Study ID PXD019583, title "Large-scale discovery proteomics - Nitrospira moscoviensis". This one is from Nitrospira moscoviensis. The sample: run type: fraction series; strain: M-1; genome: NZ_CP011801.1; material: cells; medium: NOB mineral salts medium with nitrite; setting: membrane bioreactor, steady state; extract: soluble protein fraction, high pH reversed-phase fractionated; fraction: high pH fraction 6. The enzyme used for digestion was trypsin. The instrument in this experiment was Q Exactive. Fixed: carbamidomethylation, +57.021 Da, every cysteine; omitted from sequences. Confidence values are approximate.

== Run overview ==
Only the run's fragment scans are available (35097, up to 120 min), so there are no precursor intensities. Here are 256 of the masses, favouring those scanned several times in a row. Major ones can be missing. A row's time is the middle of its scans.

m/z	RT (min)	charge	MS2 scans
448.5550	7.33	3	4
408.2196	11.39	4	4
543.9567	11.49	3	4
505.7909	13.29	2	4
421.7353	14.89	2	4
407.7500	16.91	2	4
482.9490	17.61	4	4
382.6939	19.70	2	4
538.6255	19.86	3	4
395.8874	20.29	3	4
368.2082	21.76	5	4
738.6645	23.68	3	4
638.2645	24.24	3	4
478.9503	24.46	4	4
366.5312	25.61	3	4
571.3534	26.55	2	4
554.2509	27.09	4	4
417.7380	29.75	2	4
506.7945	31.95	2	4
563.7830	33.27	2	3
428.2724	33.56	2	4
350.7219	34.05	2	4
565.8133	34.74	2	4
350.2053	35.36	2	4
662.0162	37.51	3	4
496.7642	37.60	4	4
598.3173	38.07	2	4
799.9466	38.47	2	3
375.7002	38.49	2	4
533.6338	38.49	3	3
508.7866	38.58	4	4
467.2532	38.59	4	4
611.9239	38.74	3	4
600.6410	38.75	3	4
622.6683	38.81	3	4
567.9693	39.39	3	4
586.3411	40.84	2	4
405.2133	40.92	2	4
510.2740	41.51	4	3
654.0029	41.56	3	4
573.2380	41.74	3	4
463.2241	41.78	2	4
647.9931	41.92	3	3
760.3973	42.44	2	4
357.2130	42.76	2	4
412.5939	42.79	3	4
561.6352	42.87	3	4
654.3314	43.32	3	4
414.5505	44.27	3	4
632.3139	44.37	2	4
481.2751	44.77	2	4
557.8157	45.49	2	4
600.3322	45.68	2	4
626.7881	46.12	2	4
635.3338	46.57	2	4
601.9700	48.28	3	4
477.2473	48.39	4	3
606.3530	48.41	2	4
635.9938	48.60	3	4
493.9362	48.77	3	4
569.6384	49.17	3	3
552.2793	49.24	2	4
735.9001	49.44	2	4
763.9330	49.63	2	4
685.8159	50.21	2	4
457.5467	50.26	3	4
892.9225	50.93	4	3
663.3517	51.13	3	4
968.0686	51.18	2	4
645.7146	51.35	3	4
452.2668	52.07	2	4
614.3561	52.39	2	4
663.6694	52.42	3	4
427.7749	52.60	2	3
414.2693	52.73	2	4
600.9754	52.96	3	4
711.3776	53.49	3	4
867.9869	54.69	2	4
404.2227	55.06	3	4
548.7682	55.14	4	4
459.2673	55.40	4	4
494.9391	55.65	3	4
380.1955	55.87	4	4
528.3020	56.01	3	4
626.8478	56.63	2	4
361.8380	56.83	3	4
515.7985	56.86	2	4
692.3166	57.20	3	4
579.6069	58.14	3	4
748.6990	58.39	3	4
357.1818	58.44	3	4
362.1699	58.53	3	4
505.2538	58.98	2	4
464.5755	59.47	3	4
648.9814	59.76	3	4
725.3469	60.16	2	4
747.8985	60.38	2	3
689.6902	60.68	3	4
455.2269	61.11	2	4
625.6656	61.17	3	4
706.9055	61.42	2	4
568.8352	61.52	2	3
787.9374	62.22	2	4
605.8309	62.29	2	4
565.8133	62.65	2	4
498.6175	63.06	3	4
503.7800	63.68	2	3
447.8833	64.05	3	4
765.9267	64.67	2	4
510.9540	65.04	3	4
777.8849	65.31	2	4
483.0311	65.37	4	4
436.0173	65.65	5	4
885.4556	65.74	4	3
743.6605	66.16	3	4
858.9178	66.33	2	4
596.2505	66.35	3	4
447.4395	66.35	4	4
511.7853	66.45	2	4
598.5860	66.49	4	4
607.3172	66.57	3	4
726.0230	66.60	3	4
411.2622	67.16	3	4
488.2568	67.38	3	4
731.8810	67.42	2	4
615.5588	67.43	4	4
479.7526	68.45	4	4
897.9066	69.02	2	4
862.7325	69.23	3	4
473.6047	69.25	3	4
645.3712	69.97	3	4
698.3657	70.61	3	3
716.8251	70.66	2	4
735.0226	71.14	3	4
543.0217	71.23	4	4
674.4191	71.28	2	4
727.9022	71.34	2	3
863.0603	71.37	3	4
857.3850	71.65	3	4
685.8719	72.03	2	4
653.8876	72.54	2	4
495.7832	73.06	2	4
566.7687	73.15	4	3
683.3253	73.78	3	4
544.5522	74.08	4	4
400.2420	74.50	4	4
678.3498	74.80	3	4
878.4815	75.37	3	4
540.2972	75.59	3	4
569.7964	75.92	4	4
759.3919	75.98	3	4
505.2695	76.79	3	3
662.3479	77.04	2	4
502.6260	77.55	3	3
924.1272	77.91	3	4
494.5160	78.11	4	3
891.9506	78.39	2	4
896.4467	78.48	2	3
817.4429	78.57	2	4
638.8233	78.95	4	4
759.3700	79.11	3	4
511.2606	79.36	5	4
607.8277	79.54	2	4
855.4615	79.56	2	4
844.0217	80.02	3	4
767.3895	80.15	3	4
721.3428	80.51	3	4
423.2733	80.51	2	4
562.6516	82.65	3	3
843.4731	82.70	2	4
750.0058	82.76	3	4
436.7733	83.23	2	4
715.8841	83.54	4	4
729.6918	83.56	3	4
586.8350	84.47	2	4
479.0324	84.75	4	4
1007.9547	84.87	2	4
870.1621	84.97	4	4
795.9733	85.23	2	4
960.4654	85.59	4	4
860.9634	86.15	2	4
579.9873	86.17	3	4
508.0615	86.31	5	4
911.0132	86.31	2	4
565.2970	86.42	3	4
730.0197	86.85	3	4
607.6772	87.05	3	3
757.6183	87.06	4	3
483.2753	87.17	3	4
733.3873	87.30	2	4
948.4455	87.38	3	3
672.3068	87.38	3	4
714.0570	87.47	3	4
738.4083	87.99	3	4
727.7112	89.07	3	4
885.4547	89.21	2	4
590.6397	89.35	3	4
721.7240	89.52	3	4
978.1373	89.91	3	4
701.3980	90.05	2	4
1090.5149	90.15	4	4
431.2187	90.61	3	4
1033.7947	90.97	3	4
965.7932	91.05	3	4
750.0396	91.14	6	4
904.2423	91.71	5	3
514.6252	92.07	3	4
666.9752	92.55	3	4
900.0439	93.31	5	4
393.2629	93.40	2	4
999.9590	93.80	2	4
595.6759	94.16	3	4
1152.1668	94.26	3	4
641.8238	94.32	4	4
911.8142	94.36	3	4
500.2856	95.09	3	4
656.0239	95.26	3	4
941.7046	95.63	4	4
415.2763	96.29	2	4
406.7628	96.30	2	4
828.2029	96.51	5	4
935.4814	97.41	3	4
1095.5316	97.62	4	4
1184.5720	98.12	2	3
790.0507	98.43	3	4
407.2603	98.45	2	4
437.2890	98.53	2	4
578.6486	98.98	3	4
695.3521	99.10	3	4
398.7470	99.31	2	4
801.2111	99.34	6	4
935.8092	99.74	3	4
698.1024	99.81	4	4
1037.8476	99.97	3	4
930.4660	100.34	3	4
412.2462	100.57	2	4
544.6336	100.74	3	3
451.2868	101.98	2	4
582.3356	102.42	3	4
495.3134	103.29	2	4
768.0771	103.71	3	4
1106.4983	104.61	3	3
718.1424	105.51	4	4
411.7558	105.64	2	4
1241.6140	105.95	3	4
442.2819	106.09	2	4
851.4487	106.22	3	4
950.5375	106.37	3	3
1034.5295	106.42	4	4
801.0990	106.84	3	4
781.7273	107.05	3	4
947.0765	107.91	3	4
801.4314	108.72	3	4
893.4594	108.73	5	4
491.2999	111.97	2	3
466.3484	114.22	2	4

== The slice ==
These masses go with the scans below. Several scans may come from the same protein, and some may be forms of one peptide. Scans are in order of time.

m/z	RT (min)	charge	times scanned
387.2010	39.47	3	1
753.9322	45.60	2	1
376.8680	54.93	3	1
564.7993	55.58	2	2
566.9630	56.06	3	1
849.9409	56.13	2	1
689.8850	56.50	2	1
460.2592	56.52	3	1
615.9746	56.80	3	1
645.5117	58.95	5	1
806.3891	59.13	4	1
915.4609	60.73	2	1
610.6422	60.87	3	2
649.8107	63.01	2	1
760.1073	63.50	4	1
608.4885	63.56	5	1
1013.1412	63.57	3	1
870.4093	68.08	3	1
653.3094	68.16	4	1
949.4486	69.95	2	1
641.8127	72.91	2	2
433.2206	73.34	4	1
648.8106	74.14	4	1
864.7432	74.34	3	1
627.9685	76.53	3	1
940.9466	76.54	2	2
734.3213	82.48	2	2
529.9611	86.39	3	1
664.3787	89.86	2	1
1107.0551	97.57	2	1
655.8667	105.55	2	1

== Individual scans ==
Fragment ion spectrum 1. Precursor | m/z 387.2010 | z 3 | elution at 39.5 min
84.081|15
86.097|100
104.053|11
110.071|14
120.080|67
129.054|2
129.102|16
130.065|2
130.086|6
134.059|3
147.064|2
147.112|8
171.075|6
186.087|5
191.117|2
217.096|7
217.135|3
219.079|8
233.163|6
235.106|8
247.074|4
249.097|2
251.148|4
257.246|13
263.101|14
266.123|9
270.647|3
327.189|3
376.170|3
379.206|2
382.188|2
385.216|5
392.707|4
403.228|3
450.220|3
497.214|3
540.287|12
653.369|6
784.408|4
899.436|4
Match: IFDMLHQQK
Probability correct: 99%
Annotated peaks: 84.081 -> imm K-NH3; 86.097 -> imm L/I; 104.053 -> imm M; 110.071 -> imm H; 120.080 -> imm F; 129.102 -> y1-H2O; 130.086 -> y1-NH3; 147.112 -> y1; 219.079 -> int DM-CO; 233.163 -> a2; 235.106 -> int FD-CO; 247.074 -> int DM; 251.148 -> int LH; 263.101 -> int FD; 266.123 -> int HQ; 270.647 -> y4++; 327.189 -> y5++; 379.206 -> int LHQ; 382.188 -> int MLH; 385.216 -> y3-H2O; 392.707 -> y6++; 403.228 -> y3; 450.220 -> y7++; 497.214 -> int DMLH; 540.287 -> y4; 653.369 -> y5; 784.408 -> y6; 899.436 -> y7

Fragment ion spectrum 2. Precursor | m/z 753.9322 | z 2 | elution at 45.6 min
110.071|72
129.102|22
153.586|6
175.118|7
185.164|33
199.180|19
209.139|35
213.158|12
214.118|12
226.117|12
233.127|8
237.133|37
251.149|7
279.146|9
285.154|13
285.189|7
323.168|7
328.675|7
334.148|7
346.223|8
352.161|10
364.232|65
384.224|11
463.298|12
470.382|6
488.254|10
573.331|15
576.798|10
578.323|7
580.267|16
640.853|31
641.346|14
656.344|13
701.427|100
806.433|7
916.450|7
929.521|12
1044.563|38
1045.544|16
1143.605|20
Match: IIHVDIDPTSIRK
Probability correct: 90%
Annotated peaks: 110.071 -> imm H; 129.102 -> y1-H2O; 199.180 -> a2; 209.139 -> int HV-CO; 237.133 -> int HV; 251.149 -> int IH; 346.223 -> b3-H2O; 352.161 -> int HVD; 364.232 -> b3; 463.298 -> b4; 578.323 -> b5; 640.853 -> y11++; 701.427 -> y6; 806.433 -> b7; 929.521 -> y8; 1044.563 -> y9

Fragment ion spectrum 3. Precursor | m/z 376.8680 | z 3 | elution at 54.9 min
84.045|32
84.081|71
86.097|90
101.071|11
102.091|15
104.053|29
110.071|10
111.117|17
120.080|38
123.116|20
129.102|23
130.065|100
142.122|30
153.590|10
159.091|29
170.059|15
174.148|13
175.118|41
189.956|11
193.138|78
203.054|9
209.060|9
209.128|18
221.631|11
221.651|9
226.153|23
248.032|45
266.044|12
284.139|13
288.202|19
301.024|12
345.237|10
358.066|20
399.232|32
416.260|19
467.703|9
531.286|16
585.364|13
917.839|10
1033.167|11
Match: KPWWDQIR
Probability correct: 99%
Annotated peaks: 84.045 -> imm Q-NH3; 84.081 -> imm K-NH3; 86.097 -> imm L/I; 101.071 -> imm Q; 159.091 -> imm W; 175.118 -> y1; 209.128 -> b2-NH3; 226.153 -> b2; 288.202 -> y2; 399.232 -> y3-NH3; 416.260 -> y3; 531.286 -> y4

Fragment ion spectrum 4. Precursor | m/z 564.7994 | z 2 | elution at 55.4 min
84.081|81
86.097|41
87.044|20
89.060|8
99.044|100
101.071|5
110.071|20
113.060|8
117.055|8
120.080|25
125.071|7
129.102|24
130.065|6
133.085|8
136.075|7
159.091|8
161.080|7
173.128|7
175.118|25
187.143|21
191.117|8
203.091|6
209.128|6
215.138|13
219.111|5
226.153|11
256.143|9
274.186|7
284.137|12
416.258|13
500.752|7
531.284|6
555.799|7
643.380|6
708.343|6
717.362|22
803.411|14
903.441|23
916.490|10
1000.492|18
Same neutral mass as scan 3, at another charge and at about the same time. Shared peaks include scan 3's b2, y1, y3 and y4.
Match: KPWWDQIR
Probability correct: 99%
Annotated peaks: 84.081 -> imm K-NH3; 86.097 -> imm L/I; 101.071 -> imm Q; 159.091 -> imm W; 175.118 -> y1; 209.128 -> b2-NH3; 226.153 -> b2; 416.258 -> y3; 500.752 -> y7++; 531.284 -> y4; 717.362 -> y5; 903.441 -> y6; 1000.492 -> y7

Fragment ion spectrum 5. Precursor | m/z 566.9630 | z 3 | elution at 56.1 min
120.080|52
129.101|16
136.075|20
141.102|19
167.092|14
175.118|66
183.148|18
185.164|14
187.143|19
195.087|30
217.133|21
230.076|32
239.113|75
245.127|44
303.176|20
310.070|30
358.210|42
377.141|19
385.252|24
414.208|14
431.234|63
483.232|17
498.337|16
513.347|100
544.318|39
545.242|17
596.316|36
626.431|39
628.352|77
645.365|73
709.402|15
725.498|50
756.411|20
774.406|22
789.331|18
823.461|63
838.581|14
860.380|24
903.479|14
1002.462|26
Match: THPFLIDTETLQQR
Probability correct: 99%
Annotated peaks: 120.080 -> imm F; 175.118 -> y1; 217.133 -> int PF-CO; 239.113 -> b2; 245.127 -> int PF; 303.176 -> y2; 358.210 -> int PFL; 414.208 -> y3-NH3; 431.234 -> y3; 483.232 -> b4; 544.318 -> y4; 596.316 -> b5; 645.365 -> y5; 709.402 -> b6; 774.406 -> y6
Probable co-eluting peptide: APSESGPYAIVIPIRK (3+, m/z 566.66): 513.347 -> y4; 626.431 -> y5; 725.498 -> y6; 838.581 -> y7; 860.380 -> b9

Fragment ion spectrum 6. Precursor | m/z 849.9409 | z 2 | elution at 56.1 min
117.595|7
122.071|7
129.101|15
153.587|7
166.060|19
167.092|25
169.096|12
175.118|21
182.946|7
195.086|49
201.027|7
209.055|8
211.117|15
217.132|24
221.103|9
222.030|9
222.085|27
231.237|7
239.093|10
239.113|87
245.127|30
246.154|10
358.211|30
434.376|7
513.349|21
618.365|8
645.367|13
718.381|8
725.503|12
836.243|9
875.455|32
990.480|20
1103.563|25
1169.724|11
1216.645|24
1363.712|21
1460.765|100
The same neutral mass as scan 5, at another charge and at about the same time. The peaks in common include scan 5's b2, y1 and y5.
Match: THPFLIDTETLQQR
Probability correct: 99%
Annotated peaks: 175.118 -> y1; 211.117 -> a2; 217.132 -> int PF-CO; 221.103 -> b2-H2O; 239.113 -> b2; 245.127 -> int PF; 358.211 -> int PFL; 645.367 -> y5; 875.455 -> y7; 990.480 -> y8; 1103.563 -> y9; 1216.645 -> y10; 1363.712 -> y11; 1460.765 -> y12

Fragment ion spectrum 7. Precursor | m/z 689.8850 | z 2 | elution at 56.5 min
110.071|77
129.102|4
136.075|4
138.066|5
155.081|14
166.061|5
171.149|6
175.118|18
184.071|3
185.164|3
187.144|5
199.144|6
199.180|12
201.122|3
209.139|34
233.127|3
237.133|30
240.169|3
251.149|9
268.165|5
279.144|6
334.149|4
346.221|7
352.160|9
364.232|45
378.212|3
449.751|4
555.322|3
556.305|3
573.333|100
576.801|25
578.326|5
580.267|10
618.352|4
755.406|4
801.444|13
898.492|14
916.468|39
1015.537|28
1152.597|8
Relative to scan 2, the neutral mass is about 128.09 Da lighter. Recurring here: that scan's b3 and b5. Shifted by that mass, divided by the ion's charge: that scan's y6 to 573.333 (y5 here), y8 to 801.444 (y7 here), y9 to 916.468 (y8 here), y11++ to 576.801 (y10++ here).
Match: IIHVDIDPTSIR
Probability correct: 99%
Annotated peaks: 110.071 -> imm H; 175.118 -> y1; 199.180 -> a2; 201.122 -> int SI; 209.139 -> int HV-CO; 237.133 -> int HV; 251.149 -> int IH; 346.221 -> b3-H2O; 352.160 -> int HVD; 364.232 -> b3; 555.322 -> y5-H2O; 556.305 -> y5-NH3; 573.333 -> y5; 576.801 -> y10++; 578.326 -> b5; 801.444 -> y7; 916.468 -> y8; 1015.537 -> y9; 1152.597 -> y10

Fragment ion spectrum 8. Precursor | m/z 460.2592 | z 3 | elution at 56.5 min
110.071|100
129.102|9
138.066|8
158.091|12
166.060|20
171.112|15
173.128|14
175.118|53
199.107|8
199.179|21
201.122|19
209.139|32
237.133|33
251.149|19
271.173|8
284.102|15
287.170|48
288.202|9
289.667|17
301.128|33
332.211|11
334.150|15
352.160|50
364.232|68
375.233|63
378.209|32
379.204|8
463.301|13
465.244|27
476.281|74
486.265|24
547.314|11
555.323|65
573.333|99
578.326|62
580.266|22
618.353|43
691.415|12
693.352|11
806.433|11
Same neutral mass as scan 7, at another charge and at about the same time. Shared peaks include scan 7's b3, b5, y1 and y5.
Match: IIHVDIDPTSIR
Probability correct: 99%
Annotated peaks: 110.071 -> imm H; 158.091 -> y1-NH3; 171.112 -> int PT-CO; 173.128 -> int SI-CO; 175.118 -> y1; 199.107 -> int PT; 199.179 -> a2; 201.122 -> int SI; 209.139 -> int HV-CO; 237.133 -> int HV; 251.149 -> int IH; 271.173 -> y2-NH3; 287.170 -> y5++; 288.202 -> y2; 289.667 -> b5++; 352.160 -> int HVD; 364.232 -> b3; 375.233 -> y3; 463.301 -> b4; 465.244 -> int IHVD; 476.281 -> y4; 555.323 -> y5-H2O; 573.333 -> y5; 578.326 -> b5; 691.415 -> b6; 806.433 -> b7

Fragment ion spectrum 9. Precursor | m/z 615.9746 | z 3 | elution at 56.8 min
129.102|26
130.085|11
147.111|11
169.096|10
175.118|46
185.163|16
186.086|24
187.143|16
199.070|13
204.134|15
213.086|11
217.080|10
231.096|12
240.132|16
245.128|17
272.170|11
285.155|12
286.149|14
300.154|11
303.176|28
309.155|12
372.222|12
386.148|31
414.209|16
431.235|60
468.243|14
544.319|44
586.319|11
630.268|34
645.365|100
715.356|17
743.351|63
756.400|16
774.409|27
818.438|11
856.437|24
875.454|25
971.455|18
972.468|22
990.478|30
Relative to scan 6, the neutral mass is about 147.03 Da heavier. The peaks in common include scan 6's y1, y5, y7 and y8. Shifted by that mass: that scan's b2 to 386.148 (b3 here).
Match: M(+15.99)THPFLIDTETLQQR
Probability correct: 99%
Annotated peaks: 175.118 -> y1; 199.070 -> int DT-H2O; 213.086 -> int TE-H2O; 217.080 -> int DT; 231.096 -> int TE; 245.128 -> int PF; 286.149 -> y2-NH3; 303.176 -> y2; 386.148 -> b3; 414.209 -> y3-NH3; 431.235 -> y3; 544.319 -> y4; 586.319 -> int PFLID; 630.268 -> b5; 645.365 -> y5; 715.356 -> a6; 743.351 -> b6; 756.400 -> y6-H2O; 774.409 -> y6; 856.437 -> b7; 875.454 -> y7; 971.455 -> b8; 972.468 -> y8-H2O; 990.478 -> y8

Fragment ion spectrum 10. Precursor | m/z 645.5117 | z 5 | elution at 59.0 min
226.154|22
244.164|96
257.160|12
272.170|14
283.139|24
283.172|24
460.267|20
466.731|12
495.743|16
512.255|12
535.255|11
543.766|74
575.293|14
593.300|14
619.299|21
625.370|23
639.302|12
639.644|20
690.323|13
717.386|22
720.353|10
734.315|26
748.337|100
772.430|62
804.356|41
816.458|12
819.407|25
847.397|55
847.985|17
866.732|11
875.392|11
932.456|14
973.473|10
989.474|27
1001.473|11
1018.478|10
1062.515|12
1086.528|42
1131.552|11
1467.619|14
Match: GKAAYEFGGHIPGAVHSTWHEYSDPNAVPK picked at isotope +1
Probability correct: 60%
Competing matches: other 40%
Annotated peaks: 226.154 -> y2-H2O; 244.164 -> y2; 257.160 -> b3; 283.139 -> int PNA; 495.743 -> y9++; 625.370 -> y6; 819.407 -> y23+++; 866.732 -> b24+++; 875.392 -> y15-H2O++; 973.473 -> y9-NH3; 989.474 -> y27+++; 1018.478 -> b10; 1131.552 -> b11

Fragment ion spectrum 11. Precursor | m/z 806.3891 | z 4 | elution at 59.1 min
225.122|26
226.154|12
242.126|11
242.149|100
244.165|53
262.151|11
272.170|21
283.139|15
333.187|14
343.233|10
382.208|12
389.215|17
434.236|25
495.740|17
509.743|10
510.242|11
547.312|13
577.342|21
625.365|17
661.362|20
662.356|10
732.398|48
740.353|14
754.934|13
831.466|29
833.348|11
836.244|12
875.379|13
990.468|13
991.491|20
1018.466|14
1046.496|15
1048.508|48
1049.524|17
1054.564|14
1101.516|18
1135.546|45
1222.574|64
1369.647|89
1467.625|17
Match: GKAAYEFGGHIPGAVHSTWHEYSDPNAVPK
Probability correct: 60%
Competing matches: other 40%
Annotated peaks: 226.154 -> y2-H2O; 244.165 -> y2; 343.233 -> y3; 509.743 -> b10++; 510.242 -> b10++ iso1; 625.365 -> y6; 1018.466 -> b10; 1046.496 -> y19++; 1101.516 -> y10-H2O
Probable co-eluting peptide: IQFSSGCVANLTASR (2+, m/z 805.90): 242.149 -> b2; 262.151 -> y2; 333.187 -> y3; 389.215 -> b3; 434.236 -> y4; 661.362 -> y6; 732.398 -> y7; 831.466 -> y8; 991.491 -> y9; 1135.546 -> y11; 1222.574 -> y12; 1369.647 -> y13

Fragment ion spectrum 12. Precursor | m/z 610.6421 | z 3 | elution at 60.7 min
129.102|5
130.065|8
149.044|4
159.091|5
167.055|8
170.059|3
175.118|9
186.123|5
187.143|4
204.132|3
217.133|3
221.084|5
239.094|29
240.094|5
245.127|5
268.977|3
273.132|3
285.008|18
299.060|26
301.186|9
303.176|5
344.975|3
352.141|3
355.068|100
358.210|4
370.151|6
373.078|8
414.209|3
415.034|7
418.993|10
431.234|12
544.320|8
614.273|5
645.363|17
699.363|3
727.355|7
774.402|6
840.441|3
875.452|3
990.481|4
Relative to scan 9, this peptide measures about 16.00 Da lighter. Shared peaks include scan 9's y1, y2, y3, y4, y5, y6, y7 and y8. Moved by the same mass: that scan's b3 to 370.151, b5 to 614.273, b6 to 727.355, b7 to 840.441.
Match: MTHPFLIDTETLQQR
Probability correct: 99%
Annotated peaks: 175.118 -> y1; 303.176 -> y2; 352.141 -> b3-H2O; 358.210 -> int PFL; 370.151 -> b3; 414.209 -> y3-NH3; 431.234 -> y3; 544.320 -> y4; 614.273 -> b5; 645.363 -> y5; 699.363 -> a6; 727.355 -> b6; 774.402 -> y6; 840.441 -> b7; 875.452 -> y7; 990.481 -> y8

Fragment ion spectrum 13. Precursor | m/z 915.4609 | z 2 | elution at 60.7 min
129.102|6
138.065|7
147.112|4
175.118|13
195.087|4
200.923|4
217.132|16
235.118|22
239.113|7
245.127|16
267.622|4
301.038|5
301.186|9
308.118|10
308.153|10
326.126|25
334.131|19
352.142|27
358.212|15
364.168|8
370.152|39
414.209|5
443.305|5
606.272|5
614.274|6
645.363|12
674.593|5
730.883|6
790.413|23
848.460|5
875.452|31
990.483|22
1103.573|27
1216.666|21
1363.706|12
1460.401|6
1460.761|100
Same neutral mass as scan 12, in a different charge state and at about the same time. Shared peaks include that scan's b3, b5, y1, y5, y7 and y8.
Match: MTHPFLIDTETLQQR
Probability correct: 99%
Annotated peaks: 175.118 -> y1; 217.132 -> int PF-CO; 235.118 -> int HP; 239.113 -> int TH; 245.127 -> int PF; 352.142 -> b3-H2O; 358.212 -> int PFL; 370.152 -> b3; 414.209 -> y3-NH3; 614.274 -> b5; 645.363 -> y5; 730.883 -> y12++; 790.413 -> y13-H2O++; 875.452 -> y7; 990.483 -> y8; 1103.573 -> y9; 1216.666 -> y10; 1363.706 -> y11; 1460.761 -> y12

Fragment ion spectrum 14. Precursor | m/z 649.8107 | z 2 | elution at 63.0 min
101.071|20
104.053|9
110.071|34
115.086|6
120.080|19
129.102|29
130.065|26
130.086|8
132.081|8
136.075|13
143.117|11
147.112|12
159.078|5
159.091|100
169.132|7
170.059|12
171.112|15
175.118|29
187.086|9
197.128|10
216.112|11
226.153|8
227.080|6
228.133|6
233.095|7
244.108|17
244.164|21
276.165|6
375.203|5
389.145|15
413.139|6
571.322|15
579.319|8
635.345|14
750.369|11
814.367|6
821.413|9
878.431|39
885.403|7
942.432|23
Match: LGWGADYM(+15.99)LTR
Probability correct: 99%
Annotated peaks: 104.053 -> imm M; 136.075 -> imm Y; 143.117 -> a2; 159.091 -> imm W; 171.112 -> b2; 175.118 -> y1; 276.165 -> y2; 635.345 -> y5-CH4SO; 750.369 -> y6-CH4SO; 814.367 -> y6; 821.413 -> y7-CH4SO; 878.431 -> y8-CH4SO; 885.403 -> y7; 942.432 -> y8

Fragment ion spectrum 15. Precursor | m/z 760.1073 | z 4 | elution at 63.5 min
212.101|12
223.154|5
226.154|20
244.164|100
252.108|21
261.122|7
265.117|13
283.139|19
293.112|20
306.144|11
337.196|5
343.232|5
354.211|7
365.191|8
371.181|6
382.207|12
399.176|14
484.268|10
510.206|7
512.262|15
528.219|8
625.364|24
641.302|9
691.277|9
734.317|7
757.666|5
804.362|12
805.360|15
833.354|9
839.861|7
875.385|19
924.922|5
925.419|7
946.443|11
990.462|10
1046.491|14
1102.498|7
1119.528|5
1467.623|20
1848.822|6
Match: AAYEFGGHIPGAVHSTWHEYSDPNAVPK
Probability correct: 90%
Annotated peaks: 212.101 -> int PN; 226.154 -> y2-H2O; 244.164 -> y2; 252.108 -> int GGH; 265.117 -> int YE-CO; 283.139 -> int PNA; 293.112 -> int YE; 306.144 -> b3; 343.232 -> y3; 365.191 -> int GGHI; 382.207 -> int PNAV; 399.176 -> int FGGH; 625.364 -> y6; 805.360 -> a8; 833.354 -> b8; 875.385 -> b24+++; 925.419 -> y16-NH3++; 946.443 -> b9; 1046.491 -> y19++; 1102.498 -> y10-NH3; 1119.528 -> y10

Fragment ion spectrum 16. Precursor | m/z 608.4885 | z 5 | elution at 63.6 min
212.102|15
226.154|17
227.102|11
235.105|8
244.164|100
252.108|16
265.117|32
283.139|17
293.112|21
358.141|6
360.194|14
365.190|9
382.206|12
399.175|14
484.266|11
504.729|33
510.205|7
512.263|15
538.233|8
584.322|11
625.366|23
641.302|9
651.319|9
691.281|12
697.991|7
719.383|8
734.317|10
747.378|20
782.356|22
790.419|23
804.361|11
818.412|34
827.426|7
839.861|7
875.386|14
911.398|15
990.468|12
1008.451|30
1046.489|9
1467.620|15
Match: AAYEFGGHIPGAVHSTWHEYSDPNAVPK picked at isotope +1
Probability correct: 60%
Competing matches: other 40%
Annotated peaks: 226.154 -> y2-H2O; 244.164 -> y2; 252.108 -> int GGH; 283.139 -> int PNA; 365.190 -> int GGHI; 382.206 -> int PNAV; 399.175 -> int FGGH; 625.366 -> y6; 697.991 -> y19+++; 827.426 -> y8; 875.386 -> b24+++; 990.468 -> y9; 1046.489 -> y19++

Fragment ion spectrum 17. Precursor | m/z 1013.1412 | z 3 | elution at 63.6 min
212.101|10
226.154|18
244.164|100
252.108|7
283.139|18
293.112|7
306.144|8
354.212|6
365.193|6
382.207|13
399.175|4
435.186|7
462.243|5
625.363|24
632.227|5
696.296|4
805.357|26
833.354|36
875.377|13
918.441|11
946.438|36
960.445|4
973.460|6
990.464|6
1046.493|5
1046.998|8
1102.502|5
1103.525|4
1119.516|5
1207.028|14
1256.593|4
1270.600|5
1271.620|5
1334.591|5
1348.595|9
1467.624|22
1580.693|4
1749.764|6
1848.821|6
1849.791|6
The same neutral mass as scan 15, in a different charge state and at about the same time. Recurring here: that scan's b3, b8, b9, y2, y6 and y19++.
Match: AAYEFGGHIPGAVHSTWHEYSDPNAVPK
Probability correct: 90%
Annotated peaks: 212.101 -> int PN; 226.154 -> y2-H2O; 244.164 -> y2; 252.108 -> int GGH; 283.139 -> int PNA; 293.112 -> int YE; 306.144 -> b3; 365.193 -> int GGHI; 382.207 -> int PNAV; 399.175 -> int FGGH; 435.186 -> b4; 462.243 -> int PGAVH; 625.363 -> y6; 696.296 -> b7; 805.357 -> a8; 833.354 -> b8; 918.441 -> a9; 946.438 -> b9; 960.445 -> y17-H2O++; 973.460 -> y9-NH3; 1046.493 -> y19++; 1046.998 -> y19++ iso1; 1102.502 -> y10-NH3; 1207.028 -> b22++; 1256.593 -> y11

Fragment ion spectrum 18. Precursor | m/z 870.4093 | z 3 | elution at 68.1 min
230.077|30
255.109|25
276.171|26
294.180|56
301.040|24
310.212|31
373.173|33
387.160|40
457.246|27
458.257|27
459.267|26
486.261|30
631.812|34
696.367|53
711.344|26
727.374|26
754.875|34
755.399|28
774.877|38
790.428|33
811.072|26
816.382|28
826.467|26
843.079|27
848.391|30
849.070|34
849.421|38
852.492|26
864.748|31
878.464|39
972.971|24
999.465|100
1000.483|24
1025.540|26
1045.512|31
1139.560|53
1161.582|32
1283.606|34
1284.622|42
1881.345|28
Match: DRDPIVSTDVGQHQM(+15.99)WAAQYFK picked at isotope +1
Probability correct: 90%
Annotated peaks: 255.109 -> b2-NH3; 276.171 -> y2-H2O; 294.180 -> y2; 310.212 -> int PIV; 373.173 -> int TDVG; 387.160 -> b3; 457.246 -> y3; 696.367 -> b6; 727.374 -> y6; 774.877 -> b14++; 848.391 -> b15++; 999.465 -> b9; 1283.606 -> b12

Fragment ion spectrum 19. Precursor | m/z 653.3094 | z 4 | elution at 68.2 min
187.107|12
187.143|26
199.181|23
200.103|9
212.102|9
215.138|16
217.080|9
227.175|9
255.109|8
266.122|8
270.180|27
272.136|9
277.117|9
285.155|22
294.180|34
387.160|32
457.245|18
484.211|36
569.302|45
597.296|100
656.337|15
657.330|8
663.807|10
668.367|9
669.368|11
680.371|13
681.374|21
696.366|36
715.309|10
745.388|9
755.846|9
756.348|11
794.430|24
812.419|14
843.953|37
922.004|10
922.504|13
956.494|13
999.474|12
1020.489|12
Match: DRDPIVSTDVGQHQM(+15.99)WAAQYFK picked at isotope +2
Probability correct: 80%
Competing matches: DRDPIVSTDVGQHQMW(+15.99)AAQYFK picked at isotope +2 5%
Annotated peaks (first sequence): 187.107 -> int VS; 200.103 -> int AQ; 217.080 -> int TD; 255.109 -> b2-NH3; 266.122 -> int QH; 272.136 -> b2; 285.155 -> int VGQ; 294.180 -> y2; 387.160 -> b3; 457.245 -> y3; 484.211 -> b4; 569.302 -> a5; 597.296 -> b5; 656.337 -> y5; 668.367 -> a6; 669.368 -> a6 iso1; 696.366 -> b6; 755.846 -> y12++; 756.348 -> y12++ iso1; 999.474 -> b9

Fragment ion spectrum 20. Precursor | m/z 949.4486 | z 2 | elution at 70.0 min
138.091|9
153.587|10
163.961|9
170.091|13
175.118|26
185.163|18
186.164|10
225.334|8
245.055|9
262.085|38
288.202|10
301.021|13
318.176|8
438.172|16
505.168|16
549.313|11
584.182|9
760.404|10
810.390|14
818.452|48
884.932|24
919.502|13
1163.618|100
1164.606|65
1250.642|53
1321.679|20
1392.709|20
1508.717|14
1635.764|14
Match: NM(+15.99)QDAASPFTPTAGFGIR picked at isotope +1
Probability correct: 99%
Annotated peaks: 175.118 -> y1; 245.055 -> b2-NH3; 262.085 -> b2; 288.202 -> y2; 505.168 -> b4; 549.313 -> y5; 818.452 -> y8; 919.502 -> y9; 1163.618 -> y11; 1250.642 -> y12; 1321.679 -> y13; 1392.709 -> y14

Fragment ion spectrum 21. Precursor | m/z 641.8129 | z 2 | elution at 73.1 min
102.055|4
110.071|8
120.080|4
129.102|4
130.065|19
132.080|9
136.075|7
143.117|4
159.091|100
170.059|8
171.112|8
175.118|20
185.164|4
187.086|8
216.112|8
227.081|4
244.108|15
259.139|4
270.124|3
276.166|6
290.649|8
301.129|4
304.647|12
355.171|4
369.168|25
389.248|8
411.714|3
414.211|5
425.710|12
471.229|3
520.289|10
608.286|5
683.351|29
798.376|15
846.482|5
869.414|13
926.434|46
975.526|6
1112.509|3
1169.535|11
Compared with scan 14, this peptide measures about 16.00 Da lighter. The peaks in common include scan 14's b2, y1 and y2. Shifted by that mass: that scan's y6 to 798.376, y7 to 869.414, y8 to 926.434.
Match: LGWGADYMLTR
Probability correct: 99%
Annotated peaks: 136.075 -> imm Y; 143.117 -> a2; 159.091 -> imm W; 171.112 -> b2; 175.118 -> y1; 216.112 -> int GW-CO; 244.108 -> int GW; 259.139 -> y2-NH3; 276.166 -> y2; 301.129 -> int GWG; 389.248 -> y3; 414.211 -> b4; 520.289 -> y4; 683.351 -> y5; 798.376 -> y6; 869.414 -> y7; 926.434 -> y8; 1112.509 -> y9; 1169.535 -> y10
Probable co-eluting peptide: NREAHELVETVQMVLR (3+, m/z 642.01): 471.229 -> b4; 608.286 -> b5; 846.482 -> y7; 975.526 -> y8

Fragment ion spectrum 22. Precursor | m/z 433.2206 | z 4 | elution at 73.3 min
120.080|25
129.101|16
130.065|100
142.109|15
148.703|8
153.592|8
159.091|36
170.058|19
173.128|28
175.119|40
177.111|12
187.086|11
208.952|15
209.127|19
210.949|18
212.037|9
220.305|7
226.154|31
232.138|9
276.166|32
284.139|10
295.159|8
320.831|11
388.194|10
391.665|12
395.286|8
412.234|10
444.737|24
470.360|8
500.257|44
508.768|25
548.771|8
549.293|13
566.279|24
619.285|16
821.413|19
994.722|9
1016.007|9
Match: KPWWDQIREWER picked at isotope +1
Probability correct: 99%
Annotated peaks: 159.091 -> imm W; 175.119 -> y1; 209.127 -> b2-NH3; 226.154 -> b2; 388.194 -> y5++; 412.234 -> b3; 444.737 -> y6++; 500.257 -> y7-NH3++; 508.768 -> y7++; 566.279 -> y8++; 619.285 -> y4

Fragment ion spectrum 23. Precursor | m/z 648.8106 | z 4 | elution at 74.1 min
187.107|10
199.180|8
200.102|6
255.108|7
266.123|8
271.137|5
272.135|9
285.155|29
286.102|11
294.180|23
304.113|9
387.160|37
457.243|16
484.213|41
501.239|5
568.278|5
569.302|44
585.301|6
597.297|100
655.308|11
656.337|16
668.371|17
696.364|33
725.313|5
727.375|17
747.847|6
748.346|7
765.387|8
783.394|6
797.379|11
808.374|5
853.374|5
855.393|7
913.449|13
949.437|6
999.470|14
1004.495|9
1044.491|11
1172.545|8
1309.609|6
Match: DRDPIVSTDVGQHQMWAAQYFK
Probability correct: 99%
Annotated peaks: 187.107 -> int VS; 200.102 -> int AQ; 255.108 -> b2-NH3; 266.123 -> int QH; 271.137 -> int AAQ; 272.135 -> b2; 285.155 -> int VGQ; 286.102 -> int STD-H2O; 294.180 -> y2; 304.113 -> int STD; 387.160 -> b3; 457.243 -> y3; 484.213 -> b4; 568.278 -> y4-NH3; 569.302 -> a5; 585.301 -> y4; 597.297 -> b5; 655.308 -> y10++; 656.337 -> y5; 668.371 -> a6; 696.364 -> b6; 727.375 -> y6; 747.847 -> y12++; 748.346 -> y12++ iso1; 765.387 -> b7-H2O; 783.394 -> b7; 797.379 -> y13++; 913.449 -> y7; 999.470 -> b9; 1044.491 -> y8; 1172.545 -> y9; 1309.609 -> y10

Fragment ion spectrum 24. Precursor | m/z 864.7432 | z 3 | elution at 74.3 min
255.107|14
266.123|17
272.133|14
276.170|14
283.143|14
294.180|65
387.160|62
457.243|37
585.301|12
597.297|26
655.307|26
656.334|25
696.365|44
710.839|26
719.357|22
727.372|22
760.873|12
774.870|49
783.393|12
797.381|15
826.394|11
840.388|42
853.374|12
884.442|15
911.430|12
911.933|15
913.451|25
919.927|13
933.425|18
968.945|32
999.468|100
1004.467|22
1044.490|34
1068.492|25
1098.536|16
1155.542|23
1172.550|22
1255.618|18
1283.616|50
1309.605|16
The same neutral mass as scan 23, in a different charge state and at about the same time. The peaks in common include that scan's y5, y6, y7, y8, y9, y10, y10++ and y13++.
Match: DRDPIVSTDVGQHQMWAAQYFK
Probability correct: 99%
Annotated peaks: 255.107 -> b2-NH3; 266.123 -> int QH; 272.133 -> b2; 276.170 -> y2-H2O; 294.180 -> y2; 387.160 -> b3; 457.243 -> y3; 585.301 -> y4; 597.297 -> b5; 655.307 -> y10++; 656.334 -> y5; 696.365 -> b6; 710.839 -> b13++; 727.372 -> y6; 774.870 -> b14++; 783.393 -> b7; 797.381 -> y13++; 840.388 -> b15++; 884.442 -> b8; 913.451 -> y7; 933.425 -> b16++; 968.945 -> b17++; 999.468 -> b9; 1004.467 -> b18++; 1044.490 -> y8; 1068.492 -> b19++; 1098.536 -> b10; 1172.550 -> y9; 1255.618 -> a12; 1283.616 -> b12; 1309.605 -> y10

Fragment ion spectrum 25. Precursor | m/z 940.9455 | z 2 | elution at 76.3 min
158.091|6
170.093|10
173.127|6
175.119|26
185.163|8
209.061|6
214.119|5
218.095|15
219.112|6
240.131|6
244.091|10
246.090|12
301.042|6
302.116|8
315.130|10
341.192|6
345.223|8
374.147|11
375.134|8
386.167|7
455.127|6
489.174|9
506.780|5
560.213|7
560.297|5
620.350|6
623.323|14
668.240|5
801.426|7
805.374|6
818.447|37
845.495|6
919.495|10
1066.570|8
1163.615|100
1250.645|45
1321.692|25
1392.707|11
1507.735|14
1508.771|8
Match: NMQDAASPFTPTAGFGIR
Probability correct: 99%
Annotated peaks: 158.091 -> y1-NH3; 175.119 -> y1; 218.095 -> a2; 244.091 -> int QD; 246.090 -> b2; 315.130 -> int QDA; 345.223 -> y3; 374.147 -> b3; 375.134 -> int MQD; 386.167 -> int QDAA; 489.174 -> b4; 560.213 -> b5; 620.350 -> y6; 801.426 -> y8-NH3; 818.447 -> y8; 919.495 -> y9; 1066.570 -> y10; 1163.615 -> y11; 1250.645 -> y12; 1321.692 -> y13; 1392.707 -> y14; 1507.735 -> y15

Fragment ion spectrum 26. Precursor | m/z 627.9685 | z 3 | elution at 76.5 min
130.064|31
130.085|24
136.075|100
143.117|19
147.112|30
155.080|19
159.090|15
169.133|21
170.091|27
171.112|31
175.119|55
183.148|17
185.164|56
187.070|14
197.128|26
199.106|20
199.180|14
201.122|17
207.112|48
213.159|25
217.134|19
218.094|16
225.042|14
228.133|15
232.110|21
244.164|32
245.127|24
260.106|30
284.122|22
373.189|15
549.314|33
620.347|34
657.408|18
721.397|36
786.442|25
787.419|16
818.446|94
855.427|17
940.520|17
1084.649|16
Match: NMQDAASPFTPTAGFGIR picked at isotope +1
Probability correct: 90%
Annotated peaks: 175.119 -> y1; 218.094 -> a2; 549.314 -> y5; 620.347 -> y6; 721.397 -> y7; 818.446 -> y8

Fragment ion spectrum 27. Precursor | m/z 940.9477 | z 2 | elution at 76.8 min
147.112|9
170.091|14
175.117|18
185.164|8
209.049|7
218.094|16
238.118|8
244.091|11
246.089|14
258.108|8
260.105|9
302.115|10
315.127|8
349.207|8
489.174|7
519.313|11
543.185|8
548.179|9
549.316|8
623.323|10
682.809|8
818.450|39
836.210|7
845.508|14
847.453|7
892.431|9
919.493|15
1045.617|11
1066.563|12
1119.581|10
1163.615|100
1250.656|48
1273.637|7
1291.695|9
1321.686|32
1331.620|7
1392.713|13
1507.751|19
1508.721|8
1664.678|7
Same precursor as scan 25 and at about the same time. The peaks in common include that scan's y8, y9, y10, y11, y12, y13, y14 and y15.
Match: NMQDAASPFTPTAGFGIR
Probability correct: 99%
Annotated peaks: 175.117 -> y1; 218.094 -> a2; 244.091 -> int QD; 246.089 -> b2; 258.108 -> int DAA; 260.105 -> int MQ; 315.127 -> int QDA; 489.174 -> b4; 543.185 -> b5-NH3; 549.316 -> y5; 818.450 -> y8; 919.493 -> y9; 1066.563 -> y10; 1163.615 -> y11; 1250.656 -> y12; 1321.686 -> y13; 1392.713 -> y14; 1507.751 -> y15

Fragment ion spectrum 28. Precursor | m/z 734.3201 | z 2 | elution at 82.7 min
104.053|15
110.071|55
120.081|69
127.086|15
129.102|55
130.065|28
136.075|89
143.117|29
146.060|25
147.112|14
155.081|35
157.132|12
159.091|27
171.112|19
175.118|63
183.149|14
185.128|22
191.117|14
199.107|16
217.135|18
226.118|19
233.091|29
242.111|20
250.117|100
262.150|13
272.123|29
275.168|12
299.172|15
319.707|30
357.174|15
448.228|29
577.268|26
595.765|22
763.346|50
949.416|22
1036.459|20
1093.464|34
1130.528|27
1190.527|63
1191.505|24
Match: NYPGSWWEWSR
Probability correct: 99%
Annotated peaks: 127.086 -> int PG-CO; 136.075 -> imm Y; 155.081 -> int PG; 159.091 -> imm W; 175.118 -> y1; 242.111 -> int PGS; 250.117 -> a2; 262.150 -> y2; 448.228 -> y3; 577.268 -> y4; 595.765 -> y9++; 763.346 -> y5; 949.416 -> y6; 1036.459 -> y7; 1093.464 -> y8; 1190.527 -> y9

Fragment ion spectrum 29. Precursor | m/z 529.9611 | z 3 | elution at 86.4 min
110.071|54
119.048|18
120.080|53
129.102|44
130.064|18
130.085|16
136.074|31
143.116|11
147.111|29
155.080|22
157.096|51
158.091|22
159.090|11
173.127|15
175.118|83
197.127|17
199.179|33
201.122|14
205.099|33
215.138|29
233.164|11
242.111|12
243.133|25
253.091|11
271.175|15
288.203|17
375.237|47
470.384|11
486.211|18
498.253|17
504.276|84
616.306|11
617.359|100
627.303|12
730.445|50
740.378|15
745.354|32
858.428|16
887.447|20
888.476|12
Match: MKLN(+0.98)GAEILLESLR
Probability correct: 90%
Annotated peaks: 158.091 -> y1-NH3; 173.127 -> int SL-CO; 175.118 -> y1; 201.122 -> int SL; 215.138 -> int EI-CO; 243.133 -> int EI; 271.175 -> y2-NH3; 288.203 -> y2; 375.237 -> y3; 504.276 -> y4; 616.306 -> b6; 617.359 -> y5; 730.445 -> y6; 745.354 -> b7; 858.428 -> b8

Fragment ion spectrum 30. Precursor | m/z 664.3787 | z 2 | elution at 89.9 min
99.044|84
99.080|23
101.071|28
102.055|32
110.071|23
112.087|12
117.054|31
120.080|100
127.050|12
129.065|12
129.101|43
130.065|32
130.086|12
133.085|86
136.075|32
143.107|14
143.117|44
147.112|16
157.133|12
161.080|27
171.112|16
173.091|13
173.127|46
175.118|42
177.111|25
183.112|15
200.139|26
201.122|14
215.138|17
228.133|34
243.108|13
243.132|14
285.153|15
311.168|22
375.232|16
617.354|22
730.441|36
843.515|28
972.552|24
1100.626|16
Compared with scan 29, the neutral mass is about 260.12 Da lighter. The peaks in common include scan 29's y1, y3, y5 and y6.
Match: LNGAEILLESLR
Probability correct: 99%
Annotated peaks: 102.055 -> imm E; 112.087 -> imm R-NH3; 175.118 -> y1; 200.139 -> a2; 228.133 -> b2; 243.108 -> int NGA; 285.153 -> b3; 375.232 -> y3; 617.354 -> y5; 730.441 -> y6; 843.515 -> y7; 1100.626 -> y10

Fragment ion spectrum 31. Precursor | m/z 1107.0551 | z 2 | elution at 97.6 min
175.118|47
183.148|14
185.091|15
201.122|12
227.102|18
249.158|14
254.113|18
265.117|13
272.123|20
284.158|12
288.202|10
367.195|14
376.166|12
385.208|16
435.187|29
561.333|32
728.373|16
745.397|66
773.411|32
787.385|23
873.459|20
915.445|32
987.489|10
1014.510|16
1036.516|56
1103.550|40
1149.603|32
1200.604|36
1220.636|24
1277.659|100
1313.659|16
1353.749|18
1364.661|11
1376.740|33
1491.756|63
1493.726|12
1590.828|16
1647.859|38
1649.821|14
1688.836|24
Match: ISTTYGVDVGAIYQPSSWLR
Probability correct: 90%
Annotated peaks: 175.118 -> y1; 185.091 -> int PS; 201.122 -> b2; 265.117 -> int TY; 272.123 -> int GVD; 284.158 -> b3-H2O; 288.202 -> y2; 385.208 -> b4-H2O; 435.187 -> int YGVD; 728.373 -> y6-NH3; 745.397 -> y6; 873.459 -> y7; 1036.516 -> y8; 1149.603 -> y9; 1220.636 -> y10; 1277.659 -> y11; 1376.740 -> y12; 1491.756 -> y13; 1590.828 -> y14; 1647.859 -> y15

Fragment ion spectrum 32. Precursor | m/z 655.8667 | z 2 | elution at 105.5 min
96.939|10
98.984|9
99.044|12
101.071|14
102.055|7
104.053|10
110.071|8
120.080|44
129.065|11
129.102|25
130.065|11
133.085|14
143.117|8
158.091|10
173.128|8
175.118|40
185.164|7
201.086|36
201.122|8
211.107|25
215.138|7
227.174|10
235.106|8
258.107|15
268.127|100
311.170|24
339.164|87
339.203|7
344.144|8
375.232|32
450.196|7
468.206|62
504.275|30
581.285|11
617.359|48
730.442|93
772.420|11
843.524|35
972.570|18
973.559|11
Compared with scan 30, this peptide measures about 17.02 Da lighter. Recurring here: that scan's y1, y3, y5, y6 and y7. Moved by the same mass: scan 30's b2 to 211.107, b3 to 268.127.
Match: LN(-17.03)GAEILLESLR
Probability correct: 75%
Competing matches: other 25%
Annotated peaks: 101.071 -> int GA-CO; 102.055 -> imm E; 129.065 -> int GA; 158.091 -> y1-NH3; 173.128 -> int SL-CO; 175.118 -> y1; 201.086 -> int AE; 201.122 -> int SL; 211.107 -> b2; 227.174 -> int IL; 258.107 -> int GAE; 268.127 -> b3; 311.170 -> a4; 339.164 -> b4; 375.232 -> y3; 450.196 -> b5-H2O; 468.206 -> b5; 504.275 -> y4; 581.285 -> b6; 617.359 -> y5; 730.442 -> y6; 843.524 -> y7; 972.570 -> y8

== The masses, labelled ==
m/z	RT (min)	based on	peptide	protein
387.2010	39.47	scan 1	IFDMLHQQK	ilvI
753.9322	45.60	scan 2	IIHVDIDPTSIRK	ilvI
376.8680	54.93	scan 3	KPWWDQIR	ilvI
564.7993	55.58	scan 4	KPWWDQIR	ilvI
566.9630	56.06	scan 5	THPFLIDTETLQQR	Sulfurtransferase (A0A0K2GGM9)
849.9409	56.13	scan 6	THPFLIDTETLQQR	Sulfurtransferase (A0A0K2GGM9)
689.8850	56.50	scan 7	IIHVDIDPTSIR	ilvI
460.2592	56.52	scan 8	IIHVDIDPTSIR	ilvI
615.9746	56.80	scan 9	M(+15.99)THPFLIDTETLQQR	Sulfurtransferase (A0A0K2GGM9)
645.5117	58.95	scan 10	GKAAYEFGGHIPGAVHSTWHEYSDPNAVPK picked at isotope +1 (uncertain)	Sulfurtransferase (A0A0K2GGM9), if the peptide is right
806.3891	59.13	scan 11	GKAAYEFGGHIPGAVHSTWHEYSDPNAVPK (uncertain)	Sulfurtransferase (A0A0K2GGM9), if the peptide is right
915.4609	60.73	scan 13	MTHPFLIDTETLQQR	Sulfurtransferase (A0A0K2GGM9)
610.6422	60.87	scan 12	MTHPFLIDTETLQQR	Sulfurtransferase (A0A0K2GGM9)
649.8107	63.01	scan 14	LGWGADYM(+15.99)LTR	Outer membrane protein beta-barrel domain-containing protein (A0A0K2G798)
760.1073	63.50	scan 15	AAYEFGGHIPGAVHSTWHEYSDPNAVPK	Sulfurtransferase (A0A0K2GGM9)
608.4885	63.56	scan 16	AAYEFGGHIPGAVHSTWHEYSDPNAVPK picked at isotope +1 (uncertain)	Sulfurtransferase (A0A0K2GGM9), if the peptide is right
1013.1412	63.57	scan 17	AAYEFGGHIPGAVHSTWHEYSDPNAVPK	Sulfurtransferase (A0A0K2GGM9)
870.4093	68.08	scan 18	DRDPIVSTDVGQHQM(+15.99)WAAQYFK picked at isotope +1	ilvI
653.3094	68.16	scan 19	DRDPIVSTDVGQHQM(+15.99)WAAQYFK picked at isotope +2 (site uncertain)	ilvI
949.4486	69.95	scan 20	NM(+15.99)QDAASPFTPTAGFGIR picked at isotope +1	PorV/PorQ family protein (A0A0K2GCV8)
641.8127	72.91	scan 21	LGWGADYMLTR	Outer membrane protein beta-barrel domain-containing protein (A0A0K2G798)
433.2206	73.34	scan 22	KPWWDQIREWER picked at isotope +1	ilvI
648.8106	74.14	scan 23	DRDPIVSTDVGQHQMWAAQYFK	ilvI
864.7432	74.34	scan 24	DRDPIVSTDVGQHQMWAAQYFK	ilvI
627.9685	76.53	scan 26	NMQDAASPFTPTAGFGIR picked at isotope +1	PorV/PorQ family protein (A0A0K2GCV8)
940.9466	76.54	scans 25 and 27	NMQDAASPFTPTAGFGIR	PorV/PorQ family protein (A0A0K2GCV8)
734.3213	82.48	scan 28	NYPGSWWEWSR	Sulfurtransferase (A0A0K2GGM9)
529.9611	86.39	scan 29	MKLN(+0.98)GAEILLESLR	ilvI
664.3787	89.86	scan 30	LNGAEILLESLR	ilvI
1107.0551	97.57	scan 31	ISTTYGVDVGAIYQPSSWLR	PorV/PorQ family protein (A0A0K2GCV8)
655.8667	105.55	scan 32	LN(-17.03)GAEILLESLR (uncertain)	ilvI, if the peptide is right

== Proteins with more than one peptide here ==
- Scans 1, 2, 3, 4, 7, 8, 18, 19, 22, 23, 24, 29 and 30: 8 peptides of Acetolactate synthase (ilvI, A0A0K2G8J7). These scans cover residues 1-14, 32-40, 297-309, 345-356 and 385-406 of its 591 residues. Scan 32 may belong here too.
- Scans 5, 6, 9, 12, 13, 15, 17 and 28: 4 peptides of Sulfurtransferase (NITMOv2_3597, A0A0K2GGM9). These scans cover residues 1-15, 30-57 and 256-266 of its 292 residues. Scans 10, 11 and 16 may belong here too.
- Scans 20, 25, 26, 27 and 31: 2 peptides of PorV/PorQ family protein (NITMOv2_2288, A0A0K2GCV8). These scans cover residues 219-238 and 322-339 of its 368 residues.